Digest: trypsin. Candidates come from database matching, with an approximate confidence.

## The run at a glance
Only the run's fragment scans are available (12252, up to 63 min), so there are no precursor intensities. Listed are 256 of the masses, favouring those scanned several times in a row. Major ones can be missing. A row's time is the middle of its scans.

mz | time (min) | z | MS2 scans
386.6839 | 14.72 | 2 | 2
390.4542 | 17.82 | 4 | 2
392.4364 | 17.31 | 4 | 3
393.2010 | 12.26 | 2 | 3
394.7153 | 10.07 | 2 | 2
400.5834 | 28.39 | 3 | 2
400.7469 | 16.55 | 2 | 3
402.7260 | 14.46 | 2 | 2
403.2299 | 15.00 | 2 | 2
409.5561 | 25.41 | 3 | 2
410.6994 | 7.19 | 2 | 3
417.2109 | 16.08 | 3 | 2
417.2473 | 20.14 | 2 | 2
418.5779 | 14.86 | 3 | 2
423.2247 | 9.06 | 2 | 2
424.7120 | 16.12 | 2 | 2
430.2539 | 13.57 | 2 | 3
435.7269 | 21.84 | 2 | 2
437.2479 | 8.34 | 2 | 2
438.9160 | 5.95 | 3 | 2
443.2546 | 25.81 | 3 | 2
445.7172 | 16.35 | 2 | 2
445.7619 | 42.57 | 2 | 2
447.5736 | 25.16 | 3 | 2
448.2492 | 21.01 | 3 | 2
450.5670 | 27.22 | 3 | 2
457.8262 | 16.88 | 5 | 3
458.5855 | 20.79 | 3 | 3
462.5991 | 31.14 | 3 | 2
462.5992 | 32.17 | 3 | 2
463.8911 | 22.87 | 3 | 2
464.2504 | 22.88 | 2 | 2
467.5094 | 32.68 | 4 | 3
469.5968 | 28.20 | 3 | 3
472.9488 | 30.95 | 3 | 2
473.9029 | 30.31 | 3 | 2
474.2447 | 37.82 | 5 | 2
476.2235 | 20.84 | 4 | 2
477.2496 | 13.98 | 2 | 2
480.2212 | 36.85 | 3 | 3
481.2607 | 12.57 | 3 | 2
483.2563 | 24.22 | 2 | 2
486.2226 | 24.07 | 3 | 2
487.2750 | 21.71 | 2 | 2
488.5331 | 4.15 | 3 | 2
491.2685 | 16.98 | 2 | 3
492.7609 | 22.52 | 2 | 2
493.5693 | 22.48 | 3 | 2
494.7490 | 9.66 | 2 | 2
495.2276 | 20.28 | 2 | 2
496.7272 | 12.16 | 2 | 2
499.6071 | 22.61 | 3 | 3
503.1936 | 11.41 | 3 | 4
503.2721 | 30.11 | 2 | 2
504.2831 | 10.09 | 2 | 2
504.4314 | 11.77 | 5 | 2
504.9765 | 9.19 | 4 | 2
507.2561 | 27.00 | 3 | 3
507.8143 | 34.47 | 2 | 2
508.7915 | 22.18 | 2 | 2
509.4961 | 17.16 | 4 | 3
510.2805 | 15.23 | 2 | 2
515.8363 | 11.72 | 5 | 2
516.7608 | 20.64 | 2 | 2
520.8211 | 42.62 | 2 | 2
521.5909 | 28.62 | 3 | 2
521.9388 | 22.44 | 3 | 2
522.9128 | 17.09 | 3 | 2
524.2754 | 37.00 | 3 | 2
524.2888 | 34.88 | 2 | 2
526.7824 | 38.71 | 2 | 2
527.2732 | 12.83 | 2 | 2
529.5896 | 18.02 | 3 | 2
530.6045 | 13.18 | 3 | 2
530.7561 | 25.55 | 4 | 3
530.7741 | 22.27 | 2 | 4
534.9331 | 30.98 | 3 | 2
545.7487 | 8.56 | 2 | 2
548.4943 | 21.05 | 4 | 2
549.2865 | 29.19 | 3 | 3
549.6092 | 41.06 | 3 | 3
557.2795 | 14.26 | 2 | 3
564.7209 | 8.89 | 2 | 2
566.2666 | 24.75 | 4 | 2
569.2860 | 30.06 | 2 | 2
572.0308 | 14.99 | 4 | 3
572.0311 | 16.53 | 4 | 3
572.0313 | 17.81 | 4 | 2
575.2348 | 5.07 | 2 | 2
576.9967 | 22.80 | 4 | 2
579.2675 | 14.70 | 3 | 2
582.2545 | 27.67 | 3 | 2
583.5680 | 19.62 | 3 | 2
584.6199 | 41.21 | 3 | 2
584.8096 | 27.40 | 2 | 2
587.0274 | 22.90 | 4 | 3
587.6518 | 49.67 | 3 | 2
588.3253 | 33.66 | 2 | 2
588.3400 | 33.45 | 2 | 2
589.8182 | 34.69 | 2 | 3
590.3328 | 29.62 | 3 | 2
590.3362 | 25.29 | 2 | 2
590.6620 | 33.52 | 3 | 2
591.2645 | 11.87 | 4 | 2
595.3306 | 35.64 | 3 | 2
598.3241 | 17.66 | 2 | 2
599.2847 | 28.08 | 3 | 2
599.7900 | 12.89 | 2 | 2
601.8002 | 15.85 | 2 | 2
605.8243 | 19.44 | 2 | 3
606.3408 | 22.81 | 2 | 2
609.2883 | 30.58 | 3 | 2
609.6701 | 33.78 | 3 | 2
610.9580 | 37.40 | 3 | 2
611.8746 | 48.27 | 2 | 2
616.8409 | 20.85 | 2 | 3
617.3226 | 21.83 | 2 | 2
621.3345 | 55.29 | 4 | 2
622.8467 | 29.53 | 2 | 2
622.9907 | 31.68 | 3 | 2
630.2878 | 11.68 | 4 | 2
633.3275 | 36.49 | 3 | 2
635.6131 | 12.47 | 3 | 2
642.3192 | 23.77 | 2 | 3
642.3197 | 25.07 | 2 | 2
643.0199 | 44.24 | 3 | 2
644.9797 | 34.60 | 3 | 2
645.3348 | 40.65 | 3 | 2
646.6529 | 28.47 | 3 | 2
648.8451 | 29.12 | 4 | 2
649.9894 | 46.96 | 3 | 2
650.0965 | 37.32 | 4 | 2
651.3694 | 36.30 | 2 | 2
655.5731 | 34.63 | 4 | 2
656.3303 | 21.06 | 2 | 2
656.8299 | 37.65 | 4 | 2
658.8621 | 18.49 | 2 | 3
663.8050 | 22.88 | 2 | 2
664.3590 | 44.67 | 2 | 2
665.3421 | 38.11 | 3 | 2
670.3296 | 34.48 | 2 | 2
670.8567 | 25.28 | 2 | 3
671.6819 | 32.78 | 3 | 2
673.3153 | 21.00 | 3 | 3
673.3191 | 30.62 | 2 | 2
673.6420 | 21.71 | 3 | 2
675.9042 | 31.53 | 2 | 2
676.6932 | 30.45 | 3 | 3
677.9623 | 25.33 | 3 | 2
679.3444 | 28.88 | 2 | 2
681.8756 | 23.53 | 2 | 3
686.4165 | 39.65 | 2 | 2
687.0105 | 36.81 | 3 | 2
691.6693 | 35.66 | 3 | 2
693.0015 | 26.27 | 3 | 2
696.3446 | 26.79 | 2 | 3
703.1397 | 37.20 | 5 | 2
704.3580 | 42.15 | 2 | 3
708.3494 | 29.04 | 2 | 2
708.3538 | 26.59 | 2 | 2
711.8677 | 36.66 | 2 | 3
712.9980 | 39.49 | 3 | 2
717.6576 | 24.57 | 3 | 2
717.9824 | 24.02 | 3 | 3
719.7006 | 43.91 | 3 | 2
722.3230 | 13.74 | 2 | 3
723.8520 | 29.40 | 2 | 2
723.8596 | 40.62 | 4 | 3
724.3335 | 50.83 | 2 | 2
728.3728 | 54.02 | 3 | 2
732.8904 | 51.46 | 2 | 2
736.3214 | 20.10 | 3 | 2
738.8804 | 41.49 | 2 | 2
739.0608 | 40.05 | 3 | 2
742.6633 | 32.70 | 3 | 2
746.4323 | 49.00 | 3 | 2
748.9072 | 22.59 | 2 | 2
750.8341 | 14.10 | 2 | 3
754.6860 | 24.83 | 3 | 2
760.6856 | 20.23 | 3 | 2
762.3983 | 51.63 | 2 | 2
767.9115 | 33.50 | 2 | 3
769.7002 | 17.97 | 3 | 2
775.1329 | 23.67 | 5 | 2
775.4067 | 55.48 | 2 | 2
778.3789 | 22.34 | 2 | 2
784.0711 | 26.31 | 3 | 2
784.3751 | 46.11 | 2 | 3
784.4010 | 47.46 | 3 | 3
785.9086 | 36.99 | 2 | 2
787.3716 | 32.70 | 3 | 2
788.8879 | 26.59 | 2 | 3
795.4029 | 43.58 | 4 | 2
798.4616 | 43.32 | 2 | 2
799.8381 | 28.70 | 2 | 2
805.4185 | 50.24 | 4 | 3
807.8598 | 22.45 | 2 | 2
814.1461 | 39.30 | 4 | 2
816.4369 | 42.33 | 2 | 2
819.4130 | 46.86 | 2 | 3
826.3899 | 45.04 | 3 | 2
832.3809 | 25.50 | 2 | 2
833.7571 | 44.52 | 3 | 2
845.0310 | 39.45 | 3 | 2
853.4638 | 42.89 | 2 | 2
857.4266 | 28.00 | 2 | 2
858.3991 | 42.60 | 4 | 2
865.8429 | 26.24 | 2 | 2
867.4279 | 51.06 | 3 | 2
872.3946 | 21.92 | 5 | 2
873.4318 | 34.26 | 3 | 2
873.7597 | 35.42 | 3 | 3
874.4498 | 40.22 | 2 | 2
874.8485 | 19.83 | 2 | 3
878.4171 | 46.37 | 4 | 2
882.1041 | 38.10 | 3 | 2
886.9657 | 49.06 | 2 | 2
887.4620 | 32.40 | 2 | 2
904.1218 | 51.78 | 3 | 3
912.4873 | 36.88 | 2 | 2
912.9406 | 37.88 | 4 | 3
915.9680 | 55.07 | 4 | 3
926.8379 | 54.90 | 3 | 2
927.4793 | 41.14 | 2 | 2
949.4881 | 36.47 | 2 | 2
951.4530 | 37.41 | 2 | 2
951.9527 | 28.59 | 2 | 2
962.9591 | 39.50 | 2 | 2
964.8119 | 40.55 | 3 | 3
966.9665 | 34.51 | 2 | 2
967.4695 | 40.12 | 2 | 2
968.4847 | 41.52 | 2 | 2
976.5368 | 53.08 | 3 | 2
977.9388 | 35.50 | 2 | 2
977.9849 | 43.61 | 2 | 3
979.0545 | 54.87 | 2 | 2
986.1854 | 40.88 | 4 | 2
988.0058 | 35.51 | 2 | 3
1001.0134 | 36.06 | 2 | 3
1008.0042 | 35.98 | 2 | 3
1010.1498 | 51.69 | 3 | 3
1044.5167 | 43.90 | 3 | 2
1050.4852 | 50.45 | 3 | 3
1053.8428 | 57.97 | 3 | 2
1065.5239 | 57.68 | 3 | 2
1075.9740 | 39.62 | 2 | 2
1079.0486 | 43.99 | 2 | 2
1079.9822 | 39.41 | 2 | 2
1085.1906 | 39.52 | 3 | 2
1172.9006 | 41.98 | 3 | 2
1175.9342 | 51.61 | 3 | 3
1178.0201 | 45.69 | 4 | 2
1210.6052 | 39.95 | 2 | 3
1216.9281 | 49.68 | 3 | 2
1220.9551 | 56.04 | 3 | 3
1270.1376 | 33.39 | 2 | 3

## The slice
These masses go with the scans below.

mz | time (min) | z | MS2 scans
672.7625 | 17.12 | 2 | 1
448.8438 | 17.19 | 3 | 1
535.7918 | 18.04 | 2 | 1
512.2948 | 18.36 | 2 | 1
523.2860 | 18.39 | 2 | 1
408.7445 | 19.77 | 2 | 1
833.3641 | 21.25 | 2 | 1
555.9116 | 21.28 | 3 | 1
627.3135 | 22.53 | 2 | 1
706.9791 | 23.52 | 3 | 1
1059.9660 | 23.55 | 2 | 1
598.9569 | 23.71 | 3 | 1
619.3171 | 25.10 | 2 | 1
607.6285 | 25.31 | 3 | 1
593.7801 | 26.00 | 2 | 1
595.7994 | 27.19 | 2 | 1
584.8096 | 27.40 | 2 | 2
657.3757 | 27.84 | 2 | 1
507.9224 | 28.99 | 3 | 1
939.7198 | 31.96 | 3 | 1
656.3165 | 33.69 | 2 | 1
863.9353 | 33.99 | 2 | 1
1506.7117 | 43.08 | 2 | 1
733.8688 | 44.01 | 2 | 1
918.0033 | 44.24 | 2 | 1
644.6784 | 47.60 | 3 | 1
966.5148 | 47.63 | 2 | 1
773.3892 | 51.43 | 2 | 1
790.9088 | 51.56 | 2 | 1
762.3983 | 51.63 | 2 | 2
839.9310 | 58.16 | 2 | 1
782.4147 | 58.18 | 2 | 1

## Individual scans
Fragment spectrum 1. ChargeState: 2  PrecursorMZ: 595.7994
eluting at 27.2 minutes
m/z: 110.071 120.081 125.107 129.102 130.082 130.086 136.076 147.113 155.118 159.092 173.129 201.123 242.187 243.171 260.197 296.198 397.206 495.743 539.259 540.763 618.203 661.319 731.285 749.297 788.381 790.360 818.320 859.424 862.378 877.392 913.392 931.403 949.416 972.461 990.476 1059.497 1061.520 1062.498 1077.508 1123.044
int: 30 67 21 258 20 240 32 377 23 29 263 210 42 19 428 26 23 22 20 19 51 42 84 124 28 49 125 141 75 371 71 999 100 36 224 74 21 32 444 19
Plausible peptides:
#1 LSISETYDLK plus a sodium ion in place of a proton (+21.982 Da), site not determined, 0.90
Fragment assignments:
- 129.10: y1-H2O
- 130.09: y1-NH3
- 136.08: imm Y
- 147.11: y1
- 173.13: a2
- 201.12: b2
- 242.19: y2-H2O
- 243.17: y2-NH3
- 260.20: y2
- 296.20: b3-H2O
- 397.21: y3
- 495.74: y8++
- 539.26: y9++
- 661.32: y5
- 790.36: y6
- 877.39: y7
- 913.39: b8-H2O
- 931.40: b8
- 972.46: y8-H2O
- 990.48: y8
- 1059.50: y9-H2O
- 1077.51: y9

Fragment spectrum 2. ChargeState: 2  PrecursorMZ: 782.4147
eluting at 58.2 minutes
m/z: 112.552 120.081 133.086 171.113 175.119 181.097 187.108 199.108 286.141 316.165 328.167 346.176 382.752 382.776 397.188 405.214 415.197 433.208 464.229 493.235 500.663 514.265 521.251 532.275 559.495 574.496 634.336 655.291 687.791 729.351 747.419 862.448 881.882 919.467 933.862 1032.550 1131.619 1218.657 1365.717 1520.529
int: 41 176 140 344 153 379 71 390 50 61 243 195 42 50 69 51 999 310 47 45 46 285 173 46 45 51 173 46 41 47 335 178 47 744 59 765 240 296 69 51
Plausible peptides:
#1 TPFSVIIEAVSNMR, 0.90
Fragment assignments:
- 120.08: imm F
- 171.11: a2
- 175.12: y1
- 181.10: b2-H2O
- 187.11: SV internal
- 199.11: b2
- 328.17: b3-H2O
- 346.18: b3
- 405.21: a4
- 415.20: b4-H2O
- 433.21: b4
- 514.27: b5-H2O
- 532.28: b5
- 919.47: y8
- 1032.55: y9
- 1131.62: y10
- 1218.66: y11
- 1365.72: y12

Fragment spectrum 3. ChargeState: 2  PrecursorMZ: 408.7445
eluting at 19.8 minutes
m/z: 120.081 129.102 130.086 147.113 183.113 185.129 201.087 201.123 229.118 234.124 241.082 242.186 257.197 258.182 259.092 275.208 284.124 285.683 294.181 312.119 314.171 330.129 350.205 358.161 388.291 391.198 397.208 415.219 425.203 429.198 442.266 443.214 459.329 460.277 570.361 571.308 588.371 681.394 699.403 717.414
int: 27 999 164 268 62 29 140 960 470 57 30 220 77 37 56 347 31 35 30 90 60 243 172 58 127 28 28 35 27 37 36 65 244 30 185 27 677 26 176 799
Plausible peptides:
#1 VEEALKK, 0.99
Fragment assignments:
- 129.10: y1-H2O
- 130.09: y1-NH3
- 147.11: y1
- 185.13: AL internal
- 201.09: EA internal
- 201.12: a2
- 229.12: b2
- 241.08: EE-H2O internal
- 242.19: LK internal
- 257.20: y2-H2O
- 258.18: y2-NH3
- 259.09: EE internal
- 275.21: y2
- 285.68: y5-H2O++
- 312.12: EEA-H2O internal
- 314.17: EAL internal
- 330.13: EEA internal
- 350.21: y6-H2O++
- 358.16: b3
- 388.29: y3
- 429.20: b4
- 442.27: EALK internal
- 443.21: EEAL internal
- 459.33: y4
- 570.36: y5-H2O
- 588.37: y5
- 699.40: y6-H2O
- 717.41: y6

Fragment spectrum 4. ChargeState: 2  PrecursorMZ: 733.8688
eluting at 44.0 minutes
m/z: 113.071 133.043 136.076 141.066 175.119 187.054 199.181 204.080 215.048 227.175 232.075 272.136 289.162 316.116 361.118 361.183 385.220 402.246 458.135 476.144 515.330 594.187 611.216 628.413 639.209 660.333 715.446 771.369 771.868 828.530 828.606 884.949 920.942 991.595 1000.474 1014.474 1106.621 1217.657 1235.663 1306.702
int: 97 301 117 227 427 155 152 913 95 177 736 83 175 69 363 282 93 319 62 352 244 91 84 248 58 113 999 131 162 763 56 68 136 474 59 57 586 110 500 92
Plausible peptides:
#1 C[Carbamidomethyl]AEDYLSLILNR, 0.99
Fragment assignments:
- 133.04: a1
- 136.08: imm Y
- 175.12: y1
- 199.18: LI-CO internal
- 204.08: a2
- 227.18: LI internal
- 232.08: b2
- 272.14: y2-NH3
- 289.16: y2
- 316.12: AED internal
- 361.12: b3
- 385.22: y3-NH3
- 402.25: y3
- 458.14: b4-H2O
- 476.14: b4
- 515.33: y4
- 611.22: a5
- 628.41: y5
- 639.21: b5
- 715.45: y6
- 828.53: y7
- 991.60: y8
- 1106.62: y9
- 1217.66: y10-H2O
- 1235.66: y10
- 1306.70: y11

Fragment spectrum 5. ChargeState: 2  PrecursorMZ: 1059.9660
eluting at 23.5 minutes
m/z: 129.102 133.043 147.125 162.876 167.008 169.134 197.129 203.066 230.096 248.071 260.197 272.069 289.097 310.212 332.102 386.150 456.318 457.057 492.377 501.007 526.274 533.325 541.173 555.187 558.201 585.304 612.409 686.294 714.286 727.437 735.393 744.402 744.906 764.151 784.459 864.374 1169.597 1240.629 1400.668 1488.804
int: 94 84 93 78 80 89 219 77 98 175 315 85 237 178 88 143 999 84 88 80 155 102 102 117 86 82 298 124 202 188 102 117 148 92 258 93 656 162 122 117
Plausible peptides:
#1 EVDSC[Carbamidomethyl]QC[Carbamidomethyl]APC[Carbamidomethyl]QGN[Deamidated]GVPVLK, 0.90
Fragment assignments:
- 129.10: y1-H2O
- 133.04: imm C(cam)
- 169.13: VP-CO internal
- 197.13: VP internal
- 203.07: DS internal
- 248.07: SC[Carbamidomethyl] internal
- 260.20: y2
- 289.10: C[Carbamidomethyl]Q internal
- 310.21: PVL internal
- 386.15: PC[Carbamidomethyl]Q internal
- 456.32: y4
- 558.20: PC[Carbamidomethyl]QGN[Deamidated] internal
- 585.30: y11++
- 612.41: y6
- 727.44: y7
- 784.46: y8
- 1169.60: y11
- 1240.63: y12
- 1400.67: y13

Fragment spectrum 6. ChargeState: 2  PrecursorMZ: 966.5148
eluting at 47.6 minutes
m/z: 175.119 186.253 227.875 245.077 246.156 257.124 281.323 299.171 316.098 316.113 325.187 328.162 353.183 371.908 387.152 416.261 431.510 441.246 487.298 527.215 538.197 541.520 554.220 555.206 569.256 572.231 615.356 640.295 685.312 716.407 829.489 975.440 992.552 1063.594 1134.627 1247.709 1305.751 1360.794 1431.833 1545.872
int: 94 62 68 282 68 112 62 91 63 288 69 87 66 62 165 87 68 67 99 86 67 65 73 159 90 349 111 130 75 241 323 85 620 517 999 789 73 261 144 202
Plausible peptides:
#1 DEAANALLAAYITQAGLAR, 0.99
Fragment assignments:
- 175.12: y1
- 245.08: b2
- 246.16: y2
- 257.12: AAN internal
- 299.17: NAL internal
- 316.11: b3
- 328.16: AANA internal
- 387.15: b4
- 416.26: y4
- 487.30: y5
- 554.22: b6-H2O
- 555.21: b6-NH3
- 572.23: b6
- 615.36: y6
- 685.31: b7
- 716.41: y7
- 829.49: y8
- 992.55: y9
- 1063.59: y10
- 1134.63: y11
- 1247.71: y12
- 1360.79: y13
- 1431.83: y14
- 1545.87: y15

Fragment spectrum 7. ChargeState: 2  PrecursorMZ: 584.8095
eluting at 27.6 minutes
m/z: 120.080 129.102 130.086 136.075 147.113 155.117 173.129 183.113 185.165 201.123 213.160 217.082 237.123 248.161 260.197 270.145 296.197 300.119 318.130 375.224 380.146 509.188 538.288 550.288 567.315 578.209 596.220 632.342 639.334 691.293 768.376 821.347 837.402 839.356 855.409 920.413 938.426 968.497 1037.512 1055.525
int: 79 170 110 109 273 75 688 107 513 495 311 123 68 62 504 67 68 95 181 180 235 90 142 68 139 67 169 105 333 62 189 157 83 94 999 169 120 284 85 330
Against scan 1, this peptide measures about 21.98 Da lighter. Recurring here: scan 1's b2, y1 and y2. Shifted by that mass: scan 1's y3 to 375.22, y5 to 639.33, y6 to 768.38, y7 to 855.41, y8 to 968.50.
Plausible peptides:
#1 LSISETYDLK, 0.99
Fragment assignments:
- 129.10: y1-H2O
- 130.09: y1-NH3
- 136.08: imm Y
- 147.11: y1
- 173.13: a2
- 183.11: b2-H2O
- 201.12: b2
- 217.08: SE internal
- 260.20: y2
- 296.20: b3-H2O
- 300.12: SET-H2O internal
- 318.13: SET internal
- 375.22: y3
- 380.15: TYD internal
- 509.19: ETYD internal
- 538.29: y4
- 639.33: y5
- 768.38: y6
- 837.40: y7-H2O
- 855.41: y7
- 968.50: y8
- 1037.51: y9-H2O
- 1055.53: y9

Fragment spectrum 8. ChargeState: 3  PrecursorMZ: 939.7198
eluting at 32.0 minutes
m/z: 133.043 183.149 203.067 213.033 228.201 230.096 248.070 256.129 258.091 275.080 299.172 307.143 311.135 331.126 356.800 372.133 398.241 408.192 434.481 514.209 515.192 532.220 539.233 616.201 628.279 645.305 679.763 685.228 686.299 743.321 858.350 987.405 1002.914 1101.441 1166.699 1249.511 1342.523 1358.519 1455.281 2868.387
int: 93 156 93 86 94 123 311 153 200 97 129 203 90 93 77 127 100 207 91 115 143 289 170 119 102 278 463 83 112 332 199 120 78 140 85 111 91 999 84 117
Plausible peptides:
#1 SC[Carbamidomethyl]VNAISDQC[Carbamidomethyl]NPLPC[Carbamidomethyl]NEDGFMTC[Carbamidomethyl]K, 0.99
Fragment assignments:
- 133.04: imm C(cam)
- 203.07: SD internal
- 230.10: PC[Carbamidomethyl]-CO internal
- 248.07: b2
- 258.09: PC[Carbamidomethyl] internal
- 275.08: C[Carbamidomethyl]N internal
- 299.17: NAI internal
- 307.14: y2
- 331.13: SDQ internal
- 372.13: C[Carbamidomethyl]NP internal
- 398.24: VNAI internal
- 408.19: y3
- 514.21: b5-H2O
- 515.19: b5-NH3
- 532.22: b5
- 539.23: y4
- 616.20: PC[Carbamidomethyl]NED internal
- 628.28: b6-NH3
- 645.31: b6
- 679.76: y11++
- 686.30: y5
- 743.32: y6
- 858.35: y7
- 1101.44: y9
- 1358.52: y11

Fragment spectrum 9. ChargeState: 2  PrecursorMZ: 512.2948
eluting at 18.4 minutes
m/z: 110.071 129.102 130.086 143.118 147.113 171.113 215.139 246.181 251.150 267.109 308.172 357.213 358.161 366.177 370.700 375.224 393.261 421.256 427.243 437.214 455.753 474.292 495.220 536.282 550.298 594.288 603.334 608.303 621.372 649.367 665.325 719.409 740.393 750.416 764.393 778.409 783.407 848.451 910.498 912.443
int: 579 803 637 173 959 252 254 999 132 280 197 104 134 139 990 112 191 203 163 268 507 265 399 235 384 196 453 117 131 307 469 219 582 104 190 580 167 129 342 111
Plausible peptides:
#1 IGLHEVEVK, 0.99
Fragment assignments:
- 110.07: imm H
- 129.10: y1-H2O
- 130.09: y1-NH3
- 143.12: a2
- 147.11: y1
- 171.11: b2
- 246.18: y2
- 251.15: LH internal
- 267.11: HE internal
- 308.17: GLH internal
- 357.21: y3-H2O
- 358.16: EVE internal
- 366.18: HEV internal
- 370.70: y6++
- 375.22: y3
- 393.26: a4
- 421.26: b4
- 427.24: y7++
- 437.21: GLHE internal
- 455.75: y8++
- 474.29: y4
- 495.22: HEVE internal
- 550.30: b5
- 603.33: y5
- 621.37: a6
- 649.37: b6
- 740.39: y6
- 750.42: a7
- 778.41: b7
- 910.50: y8

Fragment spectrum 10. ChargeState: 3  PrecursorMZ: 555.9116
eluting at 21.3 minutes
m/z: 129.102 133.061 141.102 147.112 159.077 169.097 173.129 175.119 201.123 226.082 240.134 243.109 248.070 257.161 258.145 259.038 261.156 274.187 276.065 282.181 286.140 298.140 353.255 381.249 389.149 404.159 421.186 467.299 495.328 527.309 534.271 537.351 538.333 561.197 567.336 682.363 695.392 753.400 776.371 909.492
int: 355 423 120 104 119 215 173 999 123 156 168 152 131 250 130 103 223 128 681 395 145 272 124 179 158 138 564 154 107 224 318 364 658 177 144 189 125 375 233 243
Plausible peptides:
#1 DC[Carbamidomethyl]IGDVTENQIC[Carbamidomethyl]NK, 0.99
Fragment assignments:
- 129.10: y1-H2O
- 147.11: y1
- 248.07: a2
- 261.16: y2
- 276.07: b2
- 286.14: IGD internal
- 389.15: b3
- 404.16: y3-NH3
- 421.19: y3
- 534.27: y4
- 561.20: b5
- 776.37: y6

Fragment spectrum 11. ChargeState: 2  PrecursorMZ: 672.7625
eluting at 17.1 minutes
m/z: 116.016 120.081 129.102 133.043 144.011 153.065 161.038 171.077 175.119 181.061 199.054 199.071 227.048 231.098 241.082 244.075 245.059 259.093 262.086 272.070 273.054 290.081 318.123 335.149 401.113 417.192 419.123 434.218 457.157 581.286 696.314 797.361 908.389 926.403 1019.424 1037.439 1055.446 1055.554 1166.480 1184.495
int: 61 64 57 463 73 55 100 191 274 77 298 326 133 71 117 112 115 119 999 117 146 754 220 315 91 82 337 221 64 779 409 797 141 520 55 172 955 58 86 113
Plausible peptides:
#1 C[Carbamidomethyl]EEETDFVC[Carbamidomethyl]R, 0.99
Fragment assignments:
- 120.08: imm F
- 133.04: a1
- 175.12: y1
- 231.10: ET internal
- 241.08: EE-H2O internal
- 259.09: EE internal
- 262.09: a2
- 272.07: b2-H2O
- 290.08: b2
- 318.12: y2-NH3
- 335.15: y2
- 401.11: b3-H2O
- 417.19: y3-NH3
- 419.12: b3
- 434.22: y3
- 581.29: y4
- 696.31: y5
- 797.36: y6
- 908.39: y7-H2O
- 926.40: y7
- 1037.44: y8-H2O
- 1055.45: y8
- 1166.48: y9-H2O
- 1184.50: y9

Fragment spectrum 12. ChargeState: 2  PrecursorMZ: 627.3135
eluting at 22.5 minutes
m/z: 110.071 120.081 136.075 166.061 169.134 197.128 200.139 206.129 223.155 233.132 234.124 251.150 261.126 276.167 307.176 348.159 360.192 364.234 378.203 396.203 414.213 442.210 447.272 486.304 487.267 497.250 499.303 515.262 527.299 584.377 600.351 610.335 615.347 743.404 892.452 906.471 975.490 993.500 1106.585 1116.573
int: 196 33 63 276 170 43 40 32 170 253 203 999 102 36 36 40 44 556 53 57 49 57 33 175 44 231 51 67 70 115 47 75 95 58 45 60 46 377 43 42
Plausible peptides:
#1 M[Oxidation]LSYQEPLRT, 0.99
Fragment assignments:
- 136.08: imm Y
- 197.13: b2-CH4SO
- 233.13: a2
- 261.13: b2
- 276.17: y2
- 348.16: b3
- 486.30: y4
- 497.25: y8++
- 615.35: y5
- 743.40: y6
- 906.47: y7
- 975.49: y8-H2O
- 993.50: y8
- 1106.59: y9

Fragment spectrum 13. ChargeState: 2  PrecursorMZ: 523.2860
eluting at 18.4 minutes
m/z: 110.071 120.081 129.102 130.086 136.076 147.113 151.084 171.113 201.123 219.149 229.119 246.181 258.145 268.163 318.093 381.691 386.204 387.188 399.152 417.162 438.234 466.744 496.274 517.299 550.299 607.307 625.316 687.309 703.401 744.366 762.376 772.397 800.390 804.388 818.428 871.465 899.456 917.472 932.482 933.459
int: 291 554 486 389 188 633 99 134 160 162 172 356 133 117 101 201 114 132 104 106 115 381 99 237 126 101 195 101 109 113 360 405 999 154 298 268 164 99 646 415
Compared with scan 9, the neutral mass is about 21.98 Da heavier. Shared peaks include scan 9's b2, b5, y1 and y2. Shifted by that mass, divided by the ion's charge: scan 9's b7 to 800.39, y4 to 496.27, y5 to 625.32, y6 to 762.38, y6++ to 381.69.
Plausible peptides:
#1 IGLHEVEVK + a sodium ion in place of a proton (+21.982 Da) (site open), 0.90
Fragment assignments:
- 110.07: imm H
- 129.10: y1-H2O
- 130.09: y1-NH3
- 147.11: y1
- 171.11: b2
- 201.12: EV-CO internal
- 229.12: EV internal
- 246.18: y2
- 381.69: y6++
- 438.23: y7++
- 466.74: y8++
- 496.27: y4
- 550.30: b5
- 607.31: y5-H2O
- 625.32: y5
- 744.37: y6-H2O
- 762.38: y6
- 772.40: a7
- 800.39: b7
- 871.47: a8
- 899.46: b8
- 932.48: y8

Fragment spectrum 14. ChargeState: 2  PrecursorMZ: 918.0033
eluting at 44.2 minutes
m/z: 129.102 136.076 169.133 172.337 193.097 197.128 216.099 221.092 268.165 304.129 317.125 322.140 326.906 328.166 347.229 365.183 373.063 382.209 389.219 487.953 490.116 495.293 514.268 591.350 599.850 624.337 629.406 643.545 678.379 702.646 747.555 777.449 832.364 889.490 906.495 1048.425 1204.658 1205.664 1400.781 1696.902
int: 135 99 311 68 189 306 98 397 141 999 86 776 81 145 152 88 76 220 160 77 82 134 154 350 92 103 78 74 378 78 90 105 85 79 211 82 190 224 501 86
Plausible peptides:
#1 GYTIPVANIEVSPFTVK, 0.99
Fragment assignments:
- 129.10: y1-H2O
- 136.08: imm Y
- 169.13: PV-CO internal
- 193.10: a2
- 197.13: PV internal
- 221.09: b2
- 268.17: PVA internal
- 304.13: b3-H2O
- 322.14: b3
- 347.23: y3
- 382.21: PVAN internal
- 495.29: PVANI internal
- 514.27: b5-H2O
- 591.35: y5
- 624.34: PVANIE internal
- 678.38: y6
- 777.45: y7
- 889.49: y16++
- 906.50: y8
- 1204.66: y11
- 1205.66: y11 13C
- 1400.78: y13

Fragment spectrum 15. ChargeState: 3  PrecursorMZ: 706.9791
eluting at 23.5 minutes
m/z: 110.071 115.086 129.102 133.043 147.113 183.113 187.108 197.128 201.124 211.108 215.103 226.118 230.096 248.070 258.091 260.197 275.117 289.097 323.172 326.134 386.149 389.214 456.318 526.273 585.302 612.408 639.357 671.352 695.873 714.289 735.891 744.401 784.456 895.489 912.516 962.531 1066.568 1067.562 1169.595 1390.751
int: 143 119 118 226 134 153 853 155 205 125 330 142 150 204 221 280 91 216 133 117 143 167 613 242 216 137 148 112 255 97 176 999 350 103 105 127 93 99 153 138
Same neutral mass as scan 5, at another charge and at about the same time. Recurring here: scan 5's y2, y4, y6, y8, y11 and y11++.
Plausible peptides:
#1 EVDSC[Carbamidomethyl]QC[Carbamidomethyl]APC[Carbamidomethyl]QGN[Deamidated]GVPVLK, 0.90
Fragment assignments:
- 129.10: y1-H2O
- 133.04: imm C(cam)
- 147.11: y1
- 201.12: a2
- 211.11: b2-H2O
- 260.20: y2
- 326.13: b3-H2O
- 386.15: PC[Carbamidomethyl]Q internal
- 456.32: y4
- 585.30: y11++
- 612.41: y6
- 784.46: y8
- 895.49: y9-NH3
- 912.52: y9
- 1169.60: y11

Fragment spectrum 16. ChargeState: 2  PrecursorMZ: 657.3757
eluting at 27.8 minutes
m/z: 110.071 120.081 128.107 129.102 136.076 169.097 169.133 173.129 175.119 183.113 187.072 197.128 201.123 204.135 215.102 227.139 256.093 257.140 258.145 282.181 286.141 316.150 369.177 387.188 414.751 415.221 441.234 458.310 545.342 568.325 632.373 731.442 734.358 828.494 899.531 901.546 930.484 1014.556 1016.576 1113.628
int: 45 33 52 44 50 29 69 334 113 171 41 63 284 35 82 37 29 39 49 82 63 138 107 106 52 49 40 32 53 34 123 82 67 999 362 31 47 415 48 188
Plausible peptides:
#1 VTVDAPVSSVALR, 0.99
Fragment assignments:
- 169.10: AP internal
- 169.13: PV-CO internal
- 173.13: a2
- 175.12: y1
- 183.11: b2-H2O
- 187.07: DA internal
- 197.13: PV internal
- 201.12: b2
- 215.10: VD internal
- 258.15: SVA internal
- 282.18: b3-H2O
- 286.14: VDA internal
- 316.15: TVD internal
- 387.19: TVDA internal
- 414.75: y8++
- 415.22: b4
- 458.31: y4
- 545.34: y5
- 632.37: y6
- 731.44: y7
- 828.49: y8
- 899.53: y9
- 1014.56: y10
- 1113.63: y11

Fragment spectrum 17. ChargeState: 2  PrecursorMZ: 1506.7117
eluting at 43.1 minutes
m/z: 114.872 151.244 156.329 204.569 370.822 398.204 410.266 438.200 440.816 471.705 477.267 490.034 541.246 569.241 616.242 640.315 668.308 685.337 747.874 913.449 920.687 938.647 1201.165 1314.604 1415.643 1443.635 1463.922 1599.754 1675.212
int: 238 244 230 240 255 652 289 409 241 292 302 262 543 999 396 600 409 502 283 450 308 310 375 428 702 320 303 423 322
Plausible peptides:
#1 MGPSNVVPGDSMQLAITGGNEEGFFTTQK, 0.60
Fragment assignments:
- 398.20: PSNV internal
- 477.27: y4
- 569.24: b6-NH3
- 616.24: PGDSMQ internal
- 668.31: b7-NH3
- 685.34: b7
- 1314.60: y12
- 1415.64: y13
- 1599.75: y15

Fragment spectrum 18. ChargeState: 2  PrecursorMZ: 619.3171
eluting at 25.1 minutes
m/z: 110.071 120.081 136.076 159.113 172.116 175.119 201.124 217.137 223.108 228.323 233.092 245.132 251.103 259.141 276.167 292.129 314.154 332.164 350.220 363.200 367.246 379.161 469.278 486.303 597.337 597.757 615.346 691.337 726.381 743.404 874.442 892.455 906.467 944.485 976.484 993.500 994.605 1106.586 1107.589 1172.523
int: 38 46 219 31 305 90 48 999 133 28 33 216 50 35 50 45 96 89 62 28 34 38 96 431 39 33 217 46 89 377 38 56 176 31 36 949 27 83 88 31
Relative to scan 12, the neutral mass is about 15.99 Da lighter. Recurring here: scan 12's y2, y4, y5, y6, y7, y8 and y9. Shifted by that mass: that scan's b2 to 245.13, b3 to 332.16.
Plausible peptides:
#1 MLSYQEPLRT, 0.99
Fragment assignments:
- 136.08: imm Y
- 201.12: LS internal
- 217.14: a2
- 223.11: SY-CO internal
- 233.09: SY-H2O internal
- 245.13: b2
- 251.10: SY internal
- 259.14: y2-NH3
- 276.17: y2
- 292.13: YQ internal
- 314.15: b3-H2O
- 332.16: b3
- 363.20: y6-H2O++
- 367.25: PLR internal
- 379.16: SYQ internal
- 469.28: y4-NH3
- 486.30: y4
- 597.34: y5-H2O
- 615.35: y5
- 726.38: y6-NH3
- 743.40: y6
- 906.47: y7
- 993.50: y8
- 1106.59: y9
- 1107.59: y9 13C

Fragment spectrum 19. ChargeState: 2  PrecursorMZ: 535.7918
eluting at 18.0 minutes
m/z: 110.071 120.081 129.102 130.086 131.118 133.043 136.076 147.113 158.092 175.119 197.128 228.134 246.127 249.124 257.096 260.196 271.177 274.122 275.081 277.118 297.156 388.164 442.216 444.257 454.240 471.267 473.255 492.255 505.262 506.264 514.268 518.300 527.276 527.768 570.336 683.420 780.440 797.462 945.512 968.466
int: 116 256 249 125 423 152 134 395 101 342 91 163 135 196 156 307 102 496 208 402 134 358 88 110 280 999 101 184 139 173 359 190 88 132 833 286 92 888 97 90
Plausible peptides:
#1 LC[Carbamidomethyl]NIVPAQR, 0.99
Fragment assignments:
- 133.04: imm C(cam)
- 158.09: y1-NH3
- 175.12: y1
- 197.13: VP internal
- 228.13: NI internal
- 246.13: a2
- 274.12: b2
- 275.08: C[Carbamidomethyl]N internal
- 297.16: PAQ internal
- 388.16: b3
- 454.24: y4-NH3
- 471.27: y4
- 527.28: precursor-NH3++
- 570.34: y5
- 683.42: y6
- 780.44: y7-NH3
- 797.46: y7

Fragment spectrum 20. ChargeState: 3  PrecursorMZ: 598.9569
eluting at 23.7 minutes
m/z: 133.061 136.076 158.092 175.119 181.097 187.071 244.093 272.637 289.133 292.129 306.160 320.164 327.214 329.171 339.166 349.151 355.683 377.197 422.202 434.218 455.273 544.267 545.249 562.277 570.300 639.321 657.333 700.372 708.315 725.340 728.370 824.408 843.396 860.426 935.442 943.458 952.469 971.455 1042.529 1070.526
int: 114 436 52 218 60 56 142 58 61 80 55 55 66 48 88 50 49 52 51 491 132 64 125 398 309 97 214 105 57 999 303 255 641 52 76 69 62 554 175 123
Plausible peptides:
#1 RGLQDSADQVYQGAMR, 0.99
Fragment assignments:
- 136.08: imm Y
- 158.09: y1-NH3
- 175.12: y1
- 187.07: AD internal
- 244.09: QD internal
- 289.13: y2-NH3
- 292.13: YQ internal
- 306.16: y2
- 320.16: b6-H2O++
- 327.21: b3
- 329.17: b6++
- 349.15: YQG internal
- 355.68: b7-H2O++
- 377.20: y3
- 422.20: b8++
- 434.22: y4
- 455.27: b4
- 545.25: y5-NH3
- 562.28: y5
- 570.30: b5
- 639.32: b6-H2O
- 657.33: b6
- 700.37: a7
- 708.32: y6-NH3
- 725.34: y6
- 728.37: b7
- 824.41: y7
- 843.40: b8
- 935.44: y8-NH3
- 943.46: a9
- 952.47: y8
- 971.46: b9
- 1042.53: a10
- 1070.53: b10

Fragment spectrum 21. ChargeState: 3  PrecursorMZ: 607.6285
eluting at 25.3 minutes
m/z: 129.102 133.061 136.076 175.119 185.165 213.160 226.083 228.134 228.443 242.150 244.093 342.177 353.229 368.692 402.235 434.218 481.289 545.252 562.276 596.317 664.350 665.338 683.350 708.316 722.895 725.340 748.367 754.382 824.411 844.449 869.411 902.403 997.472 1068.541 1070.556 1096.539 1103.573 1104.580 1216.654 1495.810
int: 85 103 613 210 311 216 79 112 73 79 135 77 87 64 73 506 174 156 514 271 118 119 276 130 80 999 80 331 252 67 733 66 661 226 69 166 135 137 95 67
Relative to scan 20, the neutral mass is about 26.01 Da heavier. Recurring here: scan 20's y1, y4, y5, y6 and y7. Moved by the same mass, divided by the ion's charge: scan 20's b3 to 353.23, b4 to 481.29, b5 to 596.32, b6 to 683.35, b6++ to 342.18.
Plausible peptides:
#1 [Delta:H(2)C(2)]-RGLQDSADQVYQGAMR, 0.80
Fragment assignments:
- 136.08: imm Y
- 175.12: y1
- 228.13: QV internal
- 242.15: LQ internal
- 244.09: QD internal
- 342.18: b6++
- 353.23: b3
- 368.69: b7-H2O++
- 434.22: y4
- 481.29: b4
- 545.25: y5-NH3
- 562.28: y5
- 596.32: b5
- 665.34: b6-H2O
- 683.35: b6
- 708.32: y6-NH3
- 725.34: y6
- 754.38: b7
- 824.41: y7
- 869.41: b8
- 997.47: b9
- 1068.54: a10
- 1096.54: b10

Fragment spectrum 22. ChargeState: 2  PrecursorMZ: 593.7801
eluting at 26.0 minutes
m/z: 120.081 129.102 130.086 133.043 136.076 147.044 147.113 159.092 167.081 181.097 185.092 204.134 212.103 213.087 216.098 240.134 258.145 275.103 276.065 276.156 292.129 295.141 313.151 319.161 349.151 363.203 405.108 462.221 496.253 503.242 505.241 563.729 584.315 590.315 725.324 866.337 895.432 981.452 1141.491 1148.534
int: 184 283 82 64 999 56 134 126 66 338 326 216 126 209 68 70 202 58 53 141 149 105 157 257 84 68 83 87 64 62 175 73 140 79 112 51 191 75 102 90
Plausible peptides:
#1 YQGLGYWN[Deamidated]GK, 0.99
Fragment assignments:
- 129.10: y1-H2O
- 130.09: y1-NH3
- 136.08: imm Y
- 147.11: y1
- 159.09: imm W
- 204.13: y2
- 275.10: b2-NH3
- 292.13: b2
- 319.16: y3
- 349.15: b3
- 505.24: y4
- 725.32: y6
- 895.43: y8

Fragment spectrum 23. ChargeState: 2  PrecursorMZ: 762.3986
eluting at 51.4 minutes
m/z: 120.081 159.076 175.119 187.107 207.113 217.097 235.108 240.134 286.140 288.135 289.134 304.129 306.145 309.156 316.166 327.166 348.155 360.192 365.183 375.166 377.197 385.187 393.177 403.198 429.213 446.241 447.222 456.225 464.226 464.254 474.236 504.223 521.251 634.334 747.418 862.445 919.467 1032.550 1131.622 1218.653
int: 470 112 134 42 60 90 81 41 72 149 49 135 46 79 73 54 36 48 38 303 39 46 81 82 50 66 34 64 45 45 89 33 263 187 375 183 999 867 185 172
Plausible peptides:
#1 ASFSVLGDILGSAMR, 0.99
Fragment assignments:
- 120.08: imm F
- 159.08: b2
- 175.12: y1
- 187.11: SV internal
- 207.11: SF-CO internal
- 217.10: SF-H2O internal
- 235.11: SF internal
- 286.14: LGD internal
- 288.14: b3-H2O
- 289.13: y2-NH3
- 306.15: b3
- 365.18: a4
- 375.17: b4-H2O
- 377.20: y3
- 393.18: b4
- 464.23: y4
- 474.24: b5-H2O
- 504.22: y5-NH3
- 521.25: y5
- 634.33: y6
- 747.42: y7
- 862.45: y8
- 919.47: y9
- 1032.55: y10
- 1131.62: y11

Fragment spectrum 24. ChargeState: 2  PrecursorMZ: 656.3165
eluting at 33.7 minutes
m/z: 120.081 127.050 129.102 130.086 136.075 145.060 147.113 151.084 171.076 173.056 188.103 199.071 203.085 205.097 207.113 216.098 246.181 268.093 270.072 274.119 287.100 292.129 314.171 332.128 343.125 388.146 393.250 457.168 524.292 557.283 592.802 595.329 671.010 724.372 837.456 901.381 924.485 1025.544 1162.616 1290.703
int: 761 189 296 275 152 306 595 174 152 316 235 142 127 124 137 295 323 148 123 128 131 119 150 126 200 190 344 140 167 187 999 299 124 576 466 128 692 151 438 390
Plausible peptides:
#1 GDNTSLEAMFVK, 0.99
Fragment assignments:
- 120.08: imm F
- 129.10: y1-H2O
- 130.09: y1-NH3
- 145.06: a2
- 147.11: y1
- 173.06: b2
- 188.10: NT-CO internal
- 203.09: AM internal
- 216.10: NT internal
- 246.18: y2
- 270.07: b3-NH3
- 287.10: b3
- 314.17: LEA internal
- 332.13: EAM internal
- 388.15: b4
- 393.25: y3
- 457.17: b5-H2O
- 524.29: y4
- 595.33: y5
- 724.37: y6
- 837.46: y7
- 901.38: b9-H2O
- 924.49: y8
- 1025.54: y9

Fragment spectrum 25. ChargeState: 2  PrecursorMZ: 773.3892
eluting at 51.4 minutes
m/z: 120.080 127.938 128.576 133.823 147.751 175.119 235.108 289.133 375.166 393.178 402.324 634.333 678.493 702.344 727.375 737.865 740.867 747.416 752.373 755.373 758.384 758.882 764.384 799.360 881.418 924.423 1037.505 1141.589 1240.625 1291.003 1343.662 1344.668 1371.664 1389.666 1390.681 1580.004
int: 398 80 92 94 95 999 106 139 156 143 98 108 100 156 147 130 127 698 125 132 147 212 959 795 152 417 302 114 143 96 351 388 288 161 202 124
Plausible peptides:
#1 ASFSVLGDILGSAMR with a sodium ion in place of a proton (+21.982 Da) (unlocalised), 0.40
Fragment assignments:
- 120.08: imm F
- 175.12: y1
- 235.11: SF internal
- 289.13: y2-NH3
- 375.17: b4-H2O
- 393.18: b4
- 634.33: y6
- 737.87: y14++
- 747.42: y7
- 764.38: precursor-H2O++
- 799.36: b8
- 924.42: y9-NH3
- 1037.51: y10-NH3
- 1240.63: b13
- 1343.66: a14
- 1344.67: a14 13C
- 1371.66: b14

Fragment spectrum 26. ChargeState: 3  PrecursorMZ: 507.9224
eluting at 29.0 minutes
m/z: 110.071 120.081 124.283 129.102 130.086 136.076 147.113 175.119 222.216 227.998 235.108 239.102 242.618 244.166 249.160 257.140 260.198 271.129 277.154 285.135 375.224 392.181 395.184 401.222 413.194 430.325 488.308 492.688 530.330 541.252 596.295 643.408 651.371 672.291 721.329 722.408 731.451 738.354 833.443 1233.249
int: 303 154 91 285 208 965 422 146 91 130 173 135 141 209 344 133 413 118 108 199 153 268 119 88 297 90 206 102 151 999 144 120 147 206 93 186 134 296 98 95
Plausible peptides:
#1 HFQAGMQAYIDIK, 0.99
Fragment assignments:
- 110.07: imm H
- 120.08: imm F
- 129.10: y1-H2O
- 130.09: y1-NH3
- 136.08: imm Y
- 147.11: y1
- 235.11: AY internal
- 242.62: b4++
- 249.16: YI-CO internal
- 257.14: a2
- 260.20: y2
- 271.13: b5++
- 277.15: YI internal
- 285.14: b2
- 375.22: y3
- 392.18: YID internal
- 395.18: b3-H2O
- 413.19: b3
- 488.31: y4
- 541.25: b5
- 651.37: y5
- 672.29: b6
- 722.41: y6
- 833.44: y7-NH3

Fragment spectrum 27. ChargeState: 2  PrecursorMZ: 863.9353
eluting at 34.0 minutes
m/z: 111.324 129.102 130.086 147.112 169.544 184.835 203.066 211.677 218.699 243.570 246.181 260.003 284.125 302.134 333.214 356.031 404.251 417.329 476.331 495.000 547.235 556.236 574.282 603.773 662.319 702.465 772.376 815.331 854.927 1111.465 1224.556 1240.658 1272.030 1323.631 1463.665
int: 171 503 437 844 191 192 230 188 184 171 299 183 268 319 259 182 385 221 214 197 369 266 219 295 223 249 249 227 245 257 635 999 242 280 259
Plausible peptides:
#1 DSVGQPQEFTLVASVK + a sodium ion in place of a proton (+21.982 Da) (site open), 0.90
Fragment assignments:
- 129.10: y1-H2O
- 130.09: y1-NH3
- 147.11: y1
- 203.07: b2
- 246.18: y2
- 284.13: b3-H2O
- 302.13: b3
- 333.21: y3
- 404.25: y4
- 854.93: precursor-H2O++
- 1111.47: b10
- 1224.56: b11
- 1240.66: y11
- 1323.63: b12
- 1463.67: b14-H2O

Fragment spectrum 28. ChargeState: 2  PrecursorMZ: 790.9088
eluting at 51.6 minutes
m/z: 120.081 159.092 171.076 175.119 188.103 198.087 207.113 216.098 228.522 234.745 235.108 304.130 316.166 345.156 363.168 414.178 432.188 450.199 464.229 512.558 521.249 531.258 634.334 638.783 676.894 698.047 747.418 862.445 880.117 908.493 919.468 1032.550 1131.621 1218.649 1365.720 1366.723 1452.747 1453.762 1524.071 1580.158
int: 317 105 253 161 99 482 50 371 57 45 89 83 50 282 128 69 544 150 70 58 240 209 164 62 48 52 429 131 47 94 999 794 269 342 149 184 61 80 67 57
Against scan 23, the neutral mass is about 57.02 Da heavier. Recurring here: that scan's y4, y5, y6, y7, y8, y9, y10 and y11. Shifted by that mass: scan 23's b2 to 216.10, b3 to 363.17, b4 to 450.20.
Plausible peptides:
#1 [Carbamidomethyl]-ASFSVLGDILGSAMR, 0.90
Fragment assignments:
- 120.08: imm F
- 175.12: y1
- 188.10: a2
- 198.09: b2-H2O
- 207.11: SF-CO internal
- 216.10: b2
- 235.11: SF internal
- 345.16: b3-H2O
- 363.17: b3
- 432.19: b4-H2O
- 450.20: b4
- 464.23: y4
- 521.25: y5
- 531.26: b5-H2O
- 634.33: y6
- 747.42: y7
- 862.45: y8
- 919.47: y9
- 1032.55: y10
- 1131.62: y11
- 1218.65: y12
- 1365.72: y13
- 1366.72: y13 13C
- 1452.75: y14
- 1453.76: y14 13C

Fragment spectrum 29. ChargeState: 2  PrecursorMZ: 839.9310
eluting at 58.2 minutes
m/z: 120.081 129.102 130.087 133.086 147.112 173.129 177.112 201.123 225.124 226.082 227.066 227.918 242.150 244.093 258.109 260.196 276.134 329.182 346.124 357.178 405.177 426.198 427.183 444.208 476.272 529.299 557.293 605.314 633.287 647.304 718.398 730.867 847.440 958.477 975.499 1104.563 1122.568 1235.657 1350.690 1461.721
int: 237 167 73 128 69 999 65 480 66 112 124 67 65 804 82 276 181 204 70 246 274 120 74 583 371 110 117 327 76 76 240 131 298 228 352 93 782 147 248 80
Plausible peptides:
#1 SLQDIFQEIESELK, 0.99
Fragment assignments:
- 120.08: imm F
- 129.10: y1-H2O
- 130.09: y1-NH3
- 147.11: y1
- 173.13: a2
- 201.12: b2
- 242.15: LQ internal
- 244.09: QD internal
- 258.11: QE internal
- 260.20: y2
- 276.13: FQ internal
- 329.18: b3
- 346.12: ESE internal
- 357.18: LQD internal
- 405.18: FQE internal
- 426.20: b4-H2O
- 427.18: b4-NH3
- 444.21: b4
- 476.27: y4
- 529.30: a5
- 557.29: b5
- 605.31: y5
- 718.40: y6
- 730.87: y12-H2O++
- 847.44: y7
- 958.48: y8-NH3
- 975.50: y8
- 1104.56: y9-H2O
- 1122.57: y9
- 1235.66: y10
- 1350.69: y11
- 1461.72: y12-NH3

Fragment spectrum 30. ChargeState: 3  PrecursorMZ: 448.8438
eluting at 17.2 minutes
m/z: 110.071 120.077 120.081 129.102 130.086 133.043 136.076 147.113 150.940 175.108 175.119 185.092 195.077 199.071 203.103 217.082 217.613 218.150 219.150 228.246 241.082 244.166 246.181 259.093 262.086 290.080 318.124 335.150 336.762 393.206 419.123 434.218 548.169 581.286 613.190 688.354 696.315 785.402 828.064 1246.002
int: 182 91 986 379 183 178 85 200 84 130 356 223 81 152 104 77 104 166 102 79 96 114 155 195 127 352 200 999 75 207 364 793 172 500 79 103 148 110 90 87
Same neutral mass as scan 11, at another charge and at about the same time. Recurring here: that scan's b2, b3, y1, y2, y3, y4 and y5.
Plausible peptides:
#1 C[Carbamidomethyl]EEETDFVC[Carbamidomethyl]R, 0.99
Fragment assignments:
- 120.08: imm F
- 133.04: a1
- 175.12: y1
- 199.07: TD-H2O internal
- 217.08: TD internal
- 217.61: y3++
- 241.08: EE-H2O internal
- 259.09: EE internal
- 262.09: a2
- 290.08: b2
- 318.12: y2-NH3
- 335.15: y2
- 419.12: b3
- 434.22: y3
- 548.17: b4
- 581.29: y4
- 696.32: y5

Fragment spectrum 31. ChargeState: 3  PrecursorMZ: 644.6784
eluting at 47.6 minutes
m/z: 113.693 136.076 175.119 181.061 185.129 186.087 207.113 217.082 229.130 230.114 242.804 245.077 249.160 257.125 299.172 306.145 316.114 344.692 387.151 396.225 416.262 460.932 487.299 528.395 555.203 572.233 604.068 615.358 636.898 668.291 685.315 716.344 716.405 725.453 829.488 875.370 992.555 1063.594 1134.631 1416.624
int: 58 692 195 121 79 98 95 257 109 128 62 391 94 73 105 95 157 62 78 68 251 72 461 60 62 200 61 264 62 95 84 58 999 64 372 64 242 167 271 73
Same neutral mass as scan 6, in a different charge state and at about the same time. Shared peaks include that scan's y4, y5, y6, y7, y8, y9, y10 and y11.
Plausible peptides:
#1 DEAANALLAAYITQAGLAR, 0.99
Fragment assignments:
- 136.08: imm Y
- 175.12: y1
- 185.13: AL internal
- 186.09: AN internal
- 217.08: a2
- 229.13: y2-NH3
- 230.11: TQ internal
- 245.08: b2
- 257.13: AAN internal
- 299.17: NAL internal
- 306.15: AAY internal
- 316.11: b3
- 387.15: b4
- 416.26: y4
- 487.30: y5
- 555.20: b6-NH3
- 572.23: b6
- 615.36: y6
- 668.29: b7-NH3
- 685.32: b7
- 716.41: y7
- 829.49: y8
- 992.56: y9
- 1063.59: y10
- 1134.63: y11

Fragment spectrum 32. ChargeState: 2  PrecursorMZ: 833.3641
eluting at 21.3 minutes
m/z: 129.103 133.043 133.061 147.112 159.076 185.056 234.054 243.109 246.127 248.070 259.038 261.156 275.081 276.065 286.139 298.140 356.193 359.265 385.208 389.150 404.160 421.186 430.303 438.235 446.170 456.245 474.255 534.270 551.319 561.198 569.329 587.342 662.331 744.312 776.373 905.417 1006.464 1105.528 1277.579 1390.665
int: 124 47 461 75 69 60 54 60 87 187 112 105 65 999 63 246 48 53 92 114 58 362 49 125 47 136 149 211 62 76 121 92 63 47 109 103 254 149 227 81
Same neutral mass as scan 10, at another charge and at about the same time. Shared peaks include that scan's b2, b3, b5, y1, y2, y3, y4 and y6.
Plausible peptides:
#1 DC[Carbamidomethyl]IGDVTENQIC[Carbamidomethyl]NK, 0.99
Fragment assignments:
- 129.10: y1-H2O
- 133.04: imm C(cam)
- 147.11: y1
- 243.11: NQ internal
- 248.07: a2
- 261.16: y2
- 275.08: C[Carbamidomethyl]N internal
- 276.07: b2
- 286.14: IGD internal
- 356.19: NQI internal
- 385.21: IGDV internal
- 389.15: b3
- 404.16: y3-NH3
- 421.19: y3
- 446.17: b4
- 534.27: y4
- 561.20: b5
- 662.33: y5
- 776.37: y6
- 905.42: y7
- 1006.46: y8
- 1105.53: y9
- 1277.58: y11
- 1390.67: y12

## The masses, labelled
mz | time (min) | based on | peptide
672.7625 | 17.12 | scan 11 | C[Carbamidomethyl]EEETDFVC[Carbamidomethyl]R
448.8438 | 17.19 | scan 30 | C[Carbamidomethyl]EEETDFVC[Carbamidomethyl]R
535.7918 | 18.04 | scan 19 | LC[Carbamidomethyl]NIVPAQR
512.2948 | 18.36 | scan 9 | IGLHEVEVK
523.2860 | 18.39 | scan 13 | IGLHEVEVK + a sodium ion in place of a proton (+21.982 Da) (site open)
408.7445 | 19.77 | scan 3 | VEEALKK
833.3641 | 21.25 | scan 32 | DC[Carbamidomethyl]IGDVTENQIC[Carbamidomethyl]NK
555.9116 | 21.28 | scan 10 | DC[Carbamidomethyl]IGDVTENQIC[Carbamidomethyl]NK
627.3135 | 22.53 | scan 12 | M[Oxidation]LSYQEPLRT
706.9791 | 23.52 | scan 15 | EVDSC[Carbamidomethyl]QC[Carbamidomethyl]APC[Carbamidomethyl]QGN[Deamidated]GVPVLK
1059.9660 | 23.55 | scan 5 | EVDSC[Carbamidomethyl]QC[Carbamidomethyl]APC[Carbamidomethyl]QGN[Deamidated]GVPVLK
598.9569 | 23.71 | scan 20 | RGLQDSADQVYQGAMR
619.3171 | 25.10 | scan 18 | MLSYQEPLRT
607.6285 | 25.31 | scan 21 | [Delta:H(2)C(2)]-RGLQDSADQVYQGAMR (uncertain)
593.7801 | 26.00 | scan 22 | YQGLGYWN[Deamidated]GK
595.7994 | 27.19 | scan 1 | LSISETYDLK with a sodium ion in place of a proton (+21.982 Da); the site is not settled
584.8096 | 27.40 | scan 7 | LSISETYDLK
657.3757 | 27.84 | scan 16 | VTVDAPVSSVALR
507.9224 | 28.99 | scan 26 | HFQAGMQAYIDIK
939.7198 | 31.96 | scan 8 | SC[Carbamidomethyl]VNAISDQC[Carbamidomethyl]NPLPC[Carbamidomethyl]NEDGFMTC[Carbamidomethyl]K
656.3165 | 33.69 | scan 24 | GDNTSLEAMFVK
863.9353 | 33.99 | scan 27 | DSVGQPQEFTLVASVK with a sodium ion in place of a proton (+21.982 Da); the site is not settled
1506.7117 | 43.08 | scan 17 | MGPSNVVPGDSMQLAITGGNEEGFFTTQK (uncertain)
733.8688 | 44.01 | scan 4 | C[Carbamidomethyl]AEDYLSLILNR
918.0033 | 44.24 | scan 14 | GYTIPVANIEVSPFTVK
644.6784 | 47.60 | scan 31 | DEAANALLAAYITQAGLAR
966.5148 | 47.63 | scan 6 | DEAANALLAAYITQAGLAR
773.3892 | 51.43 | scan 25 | ASFSVLGDILGSAMR and a sodium ion in place of a proton (+21.982 Da), position not fixed by the fragments (only a guess)
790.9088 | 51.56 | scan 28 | [Carbamidomethyl]-ASFSVLGDILGSAMR
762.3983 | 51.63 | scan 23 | ASFSVLGDILGSAMR
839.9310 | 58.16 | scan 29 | SLQDIFQEIESELK
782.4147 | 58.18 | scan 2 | TPFSVIIEAVSNMR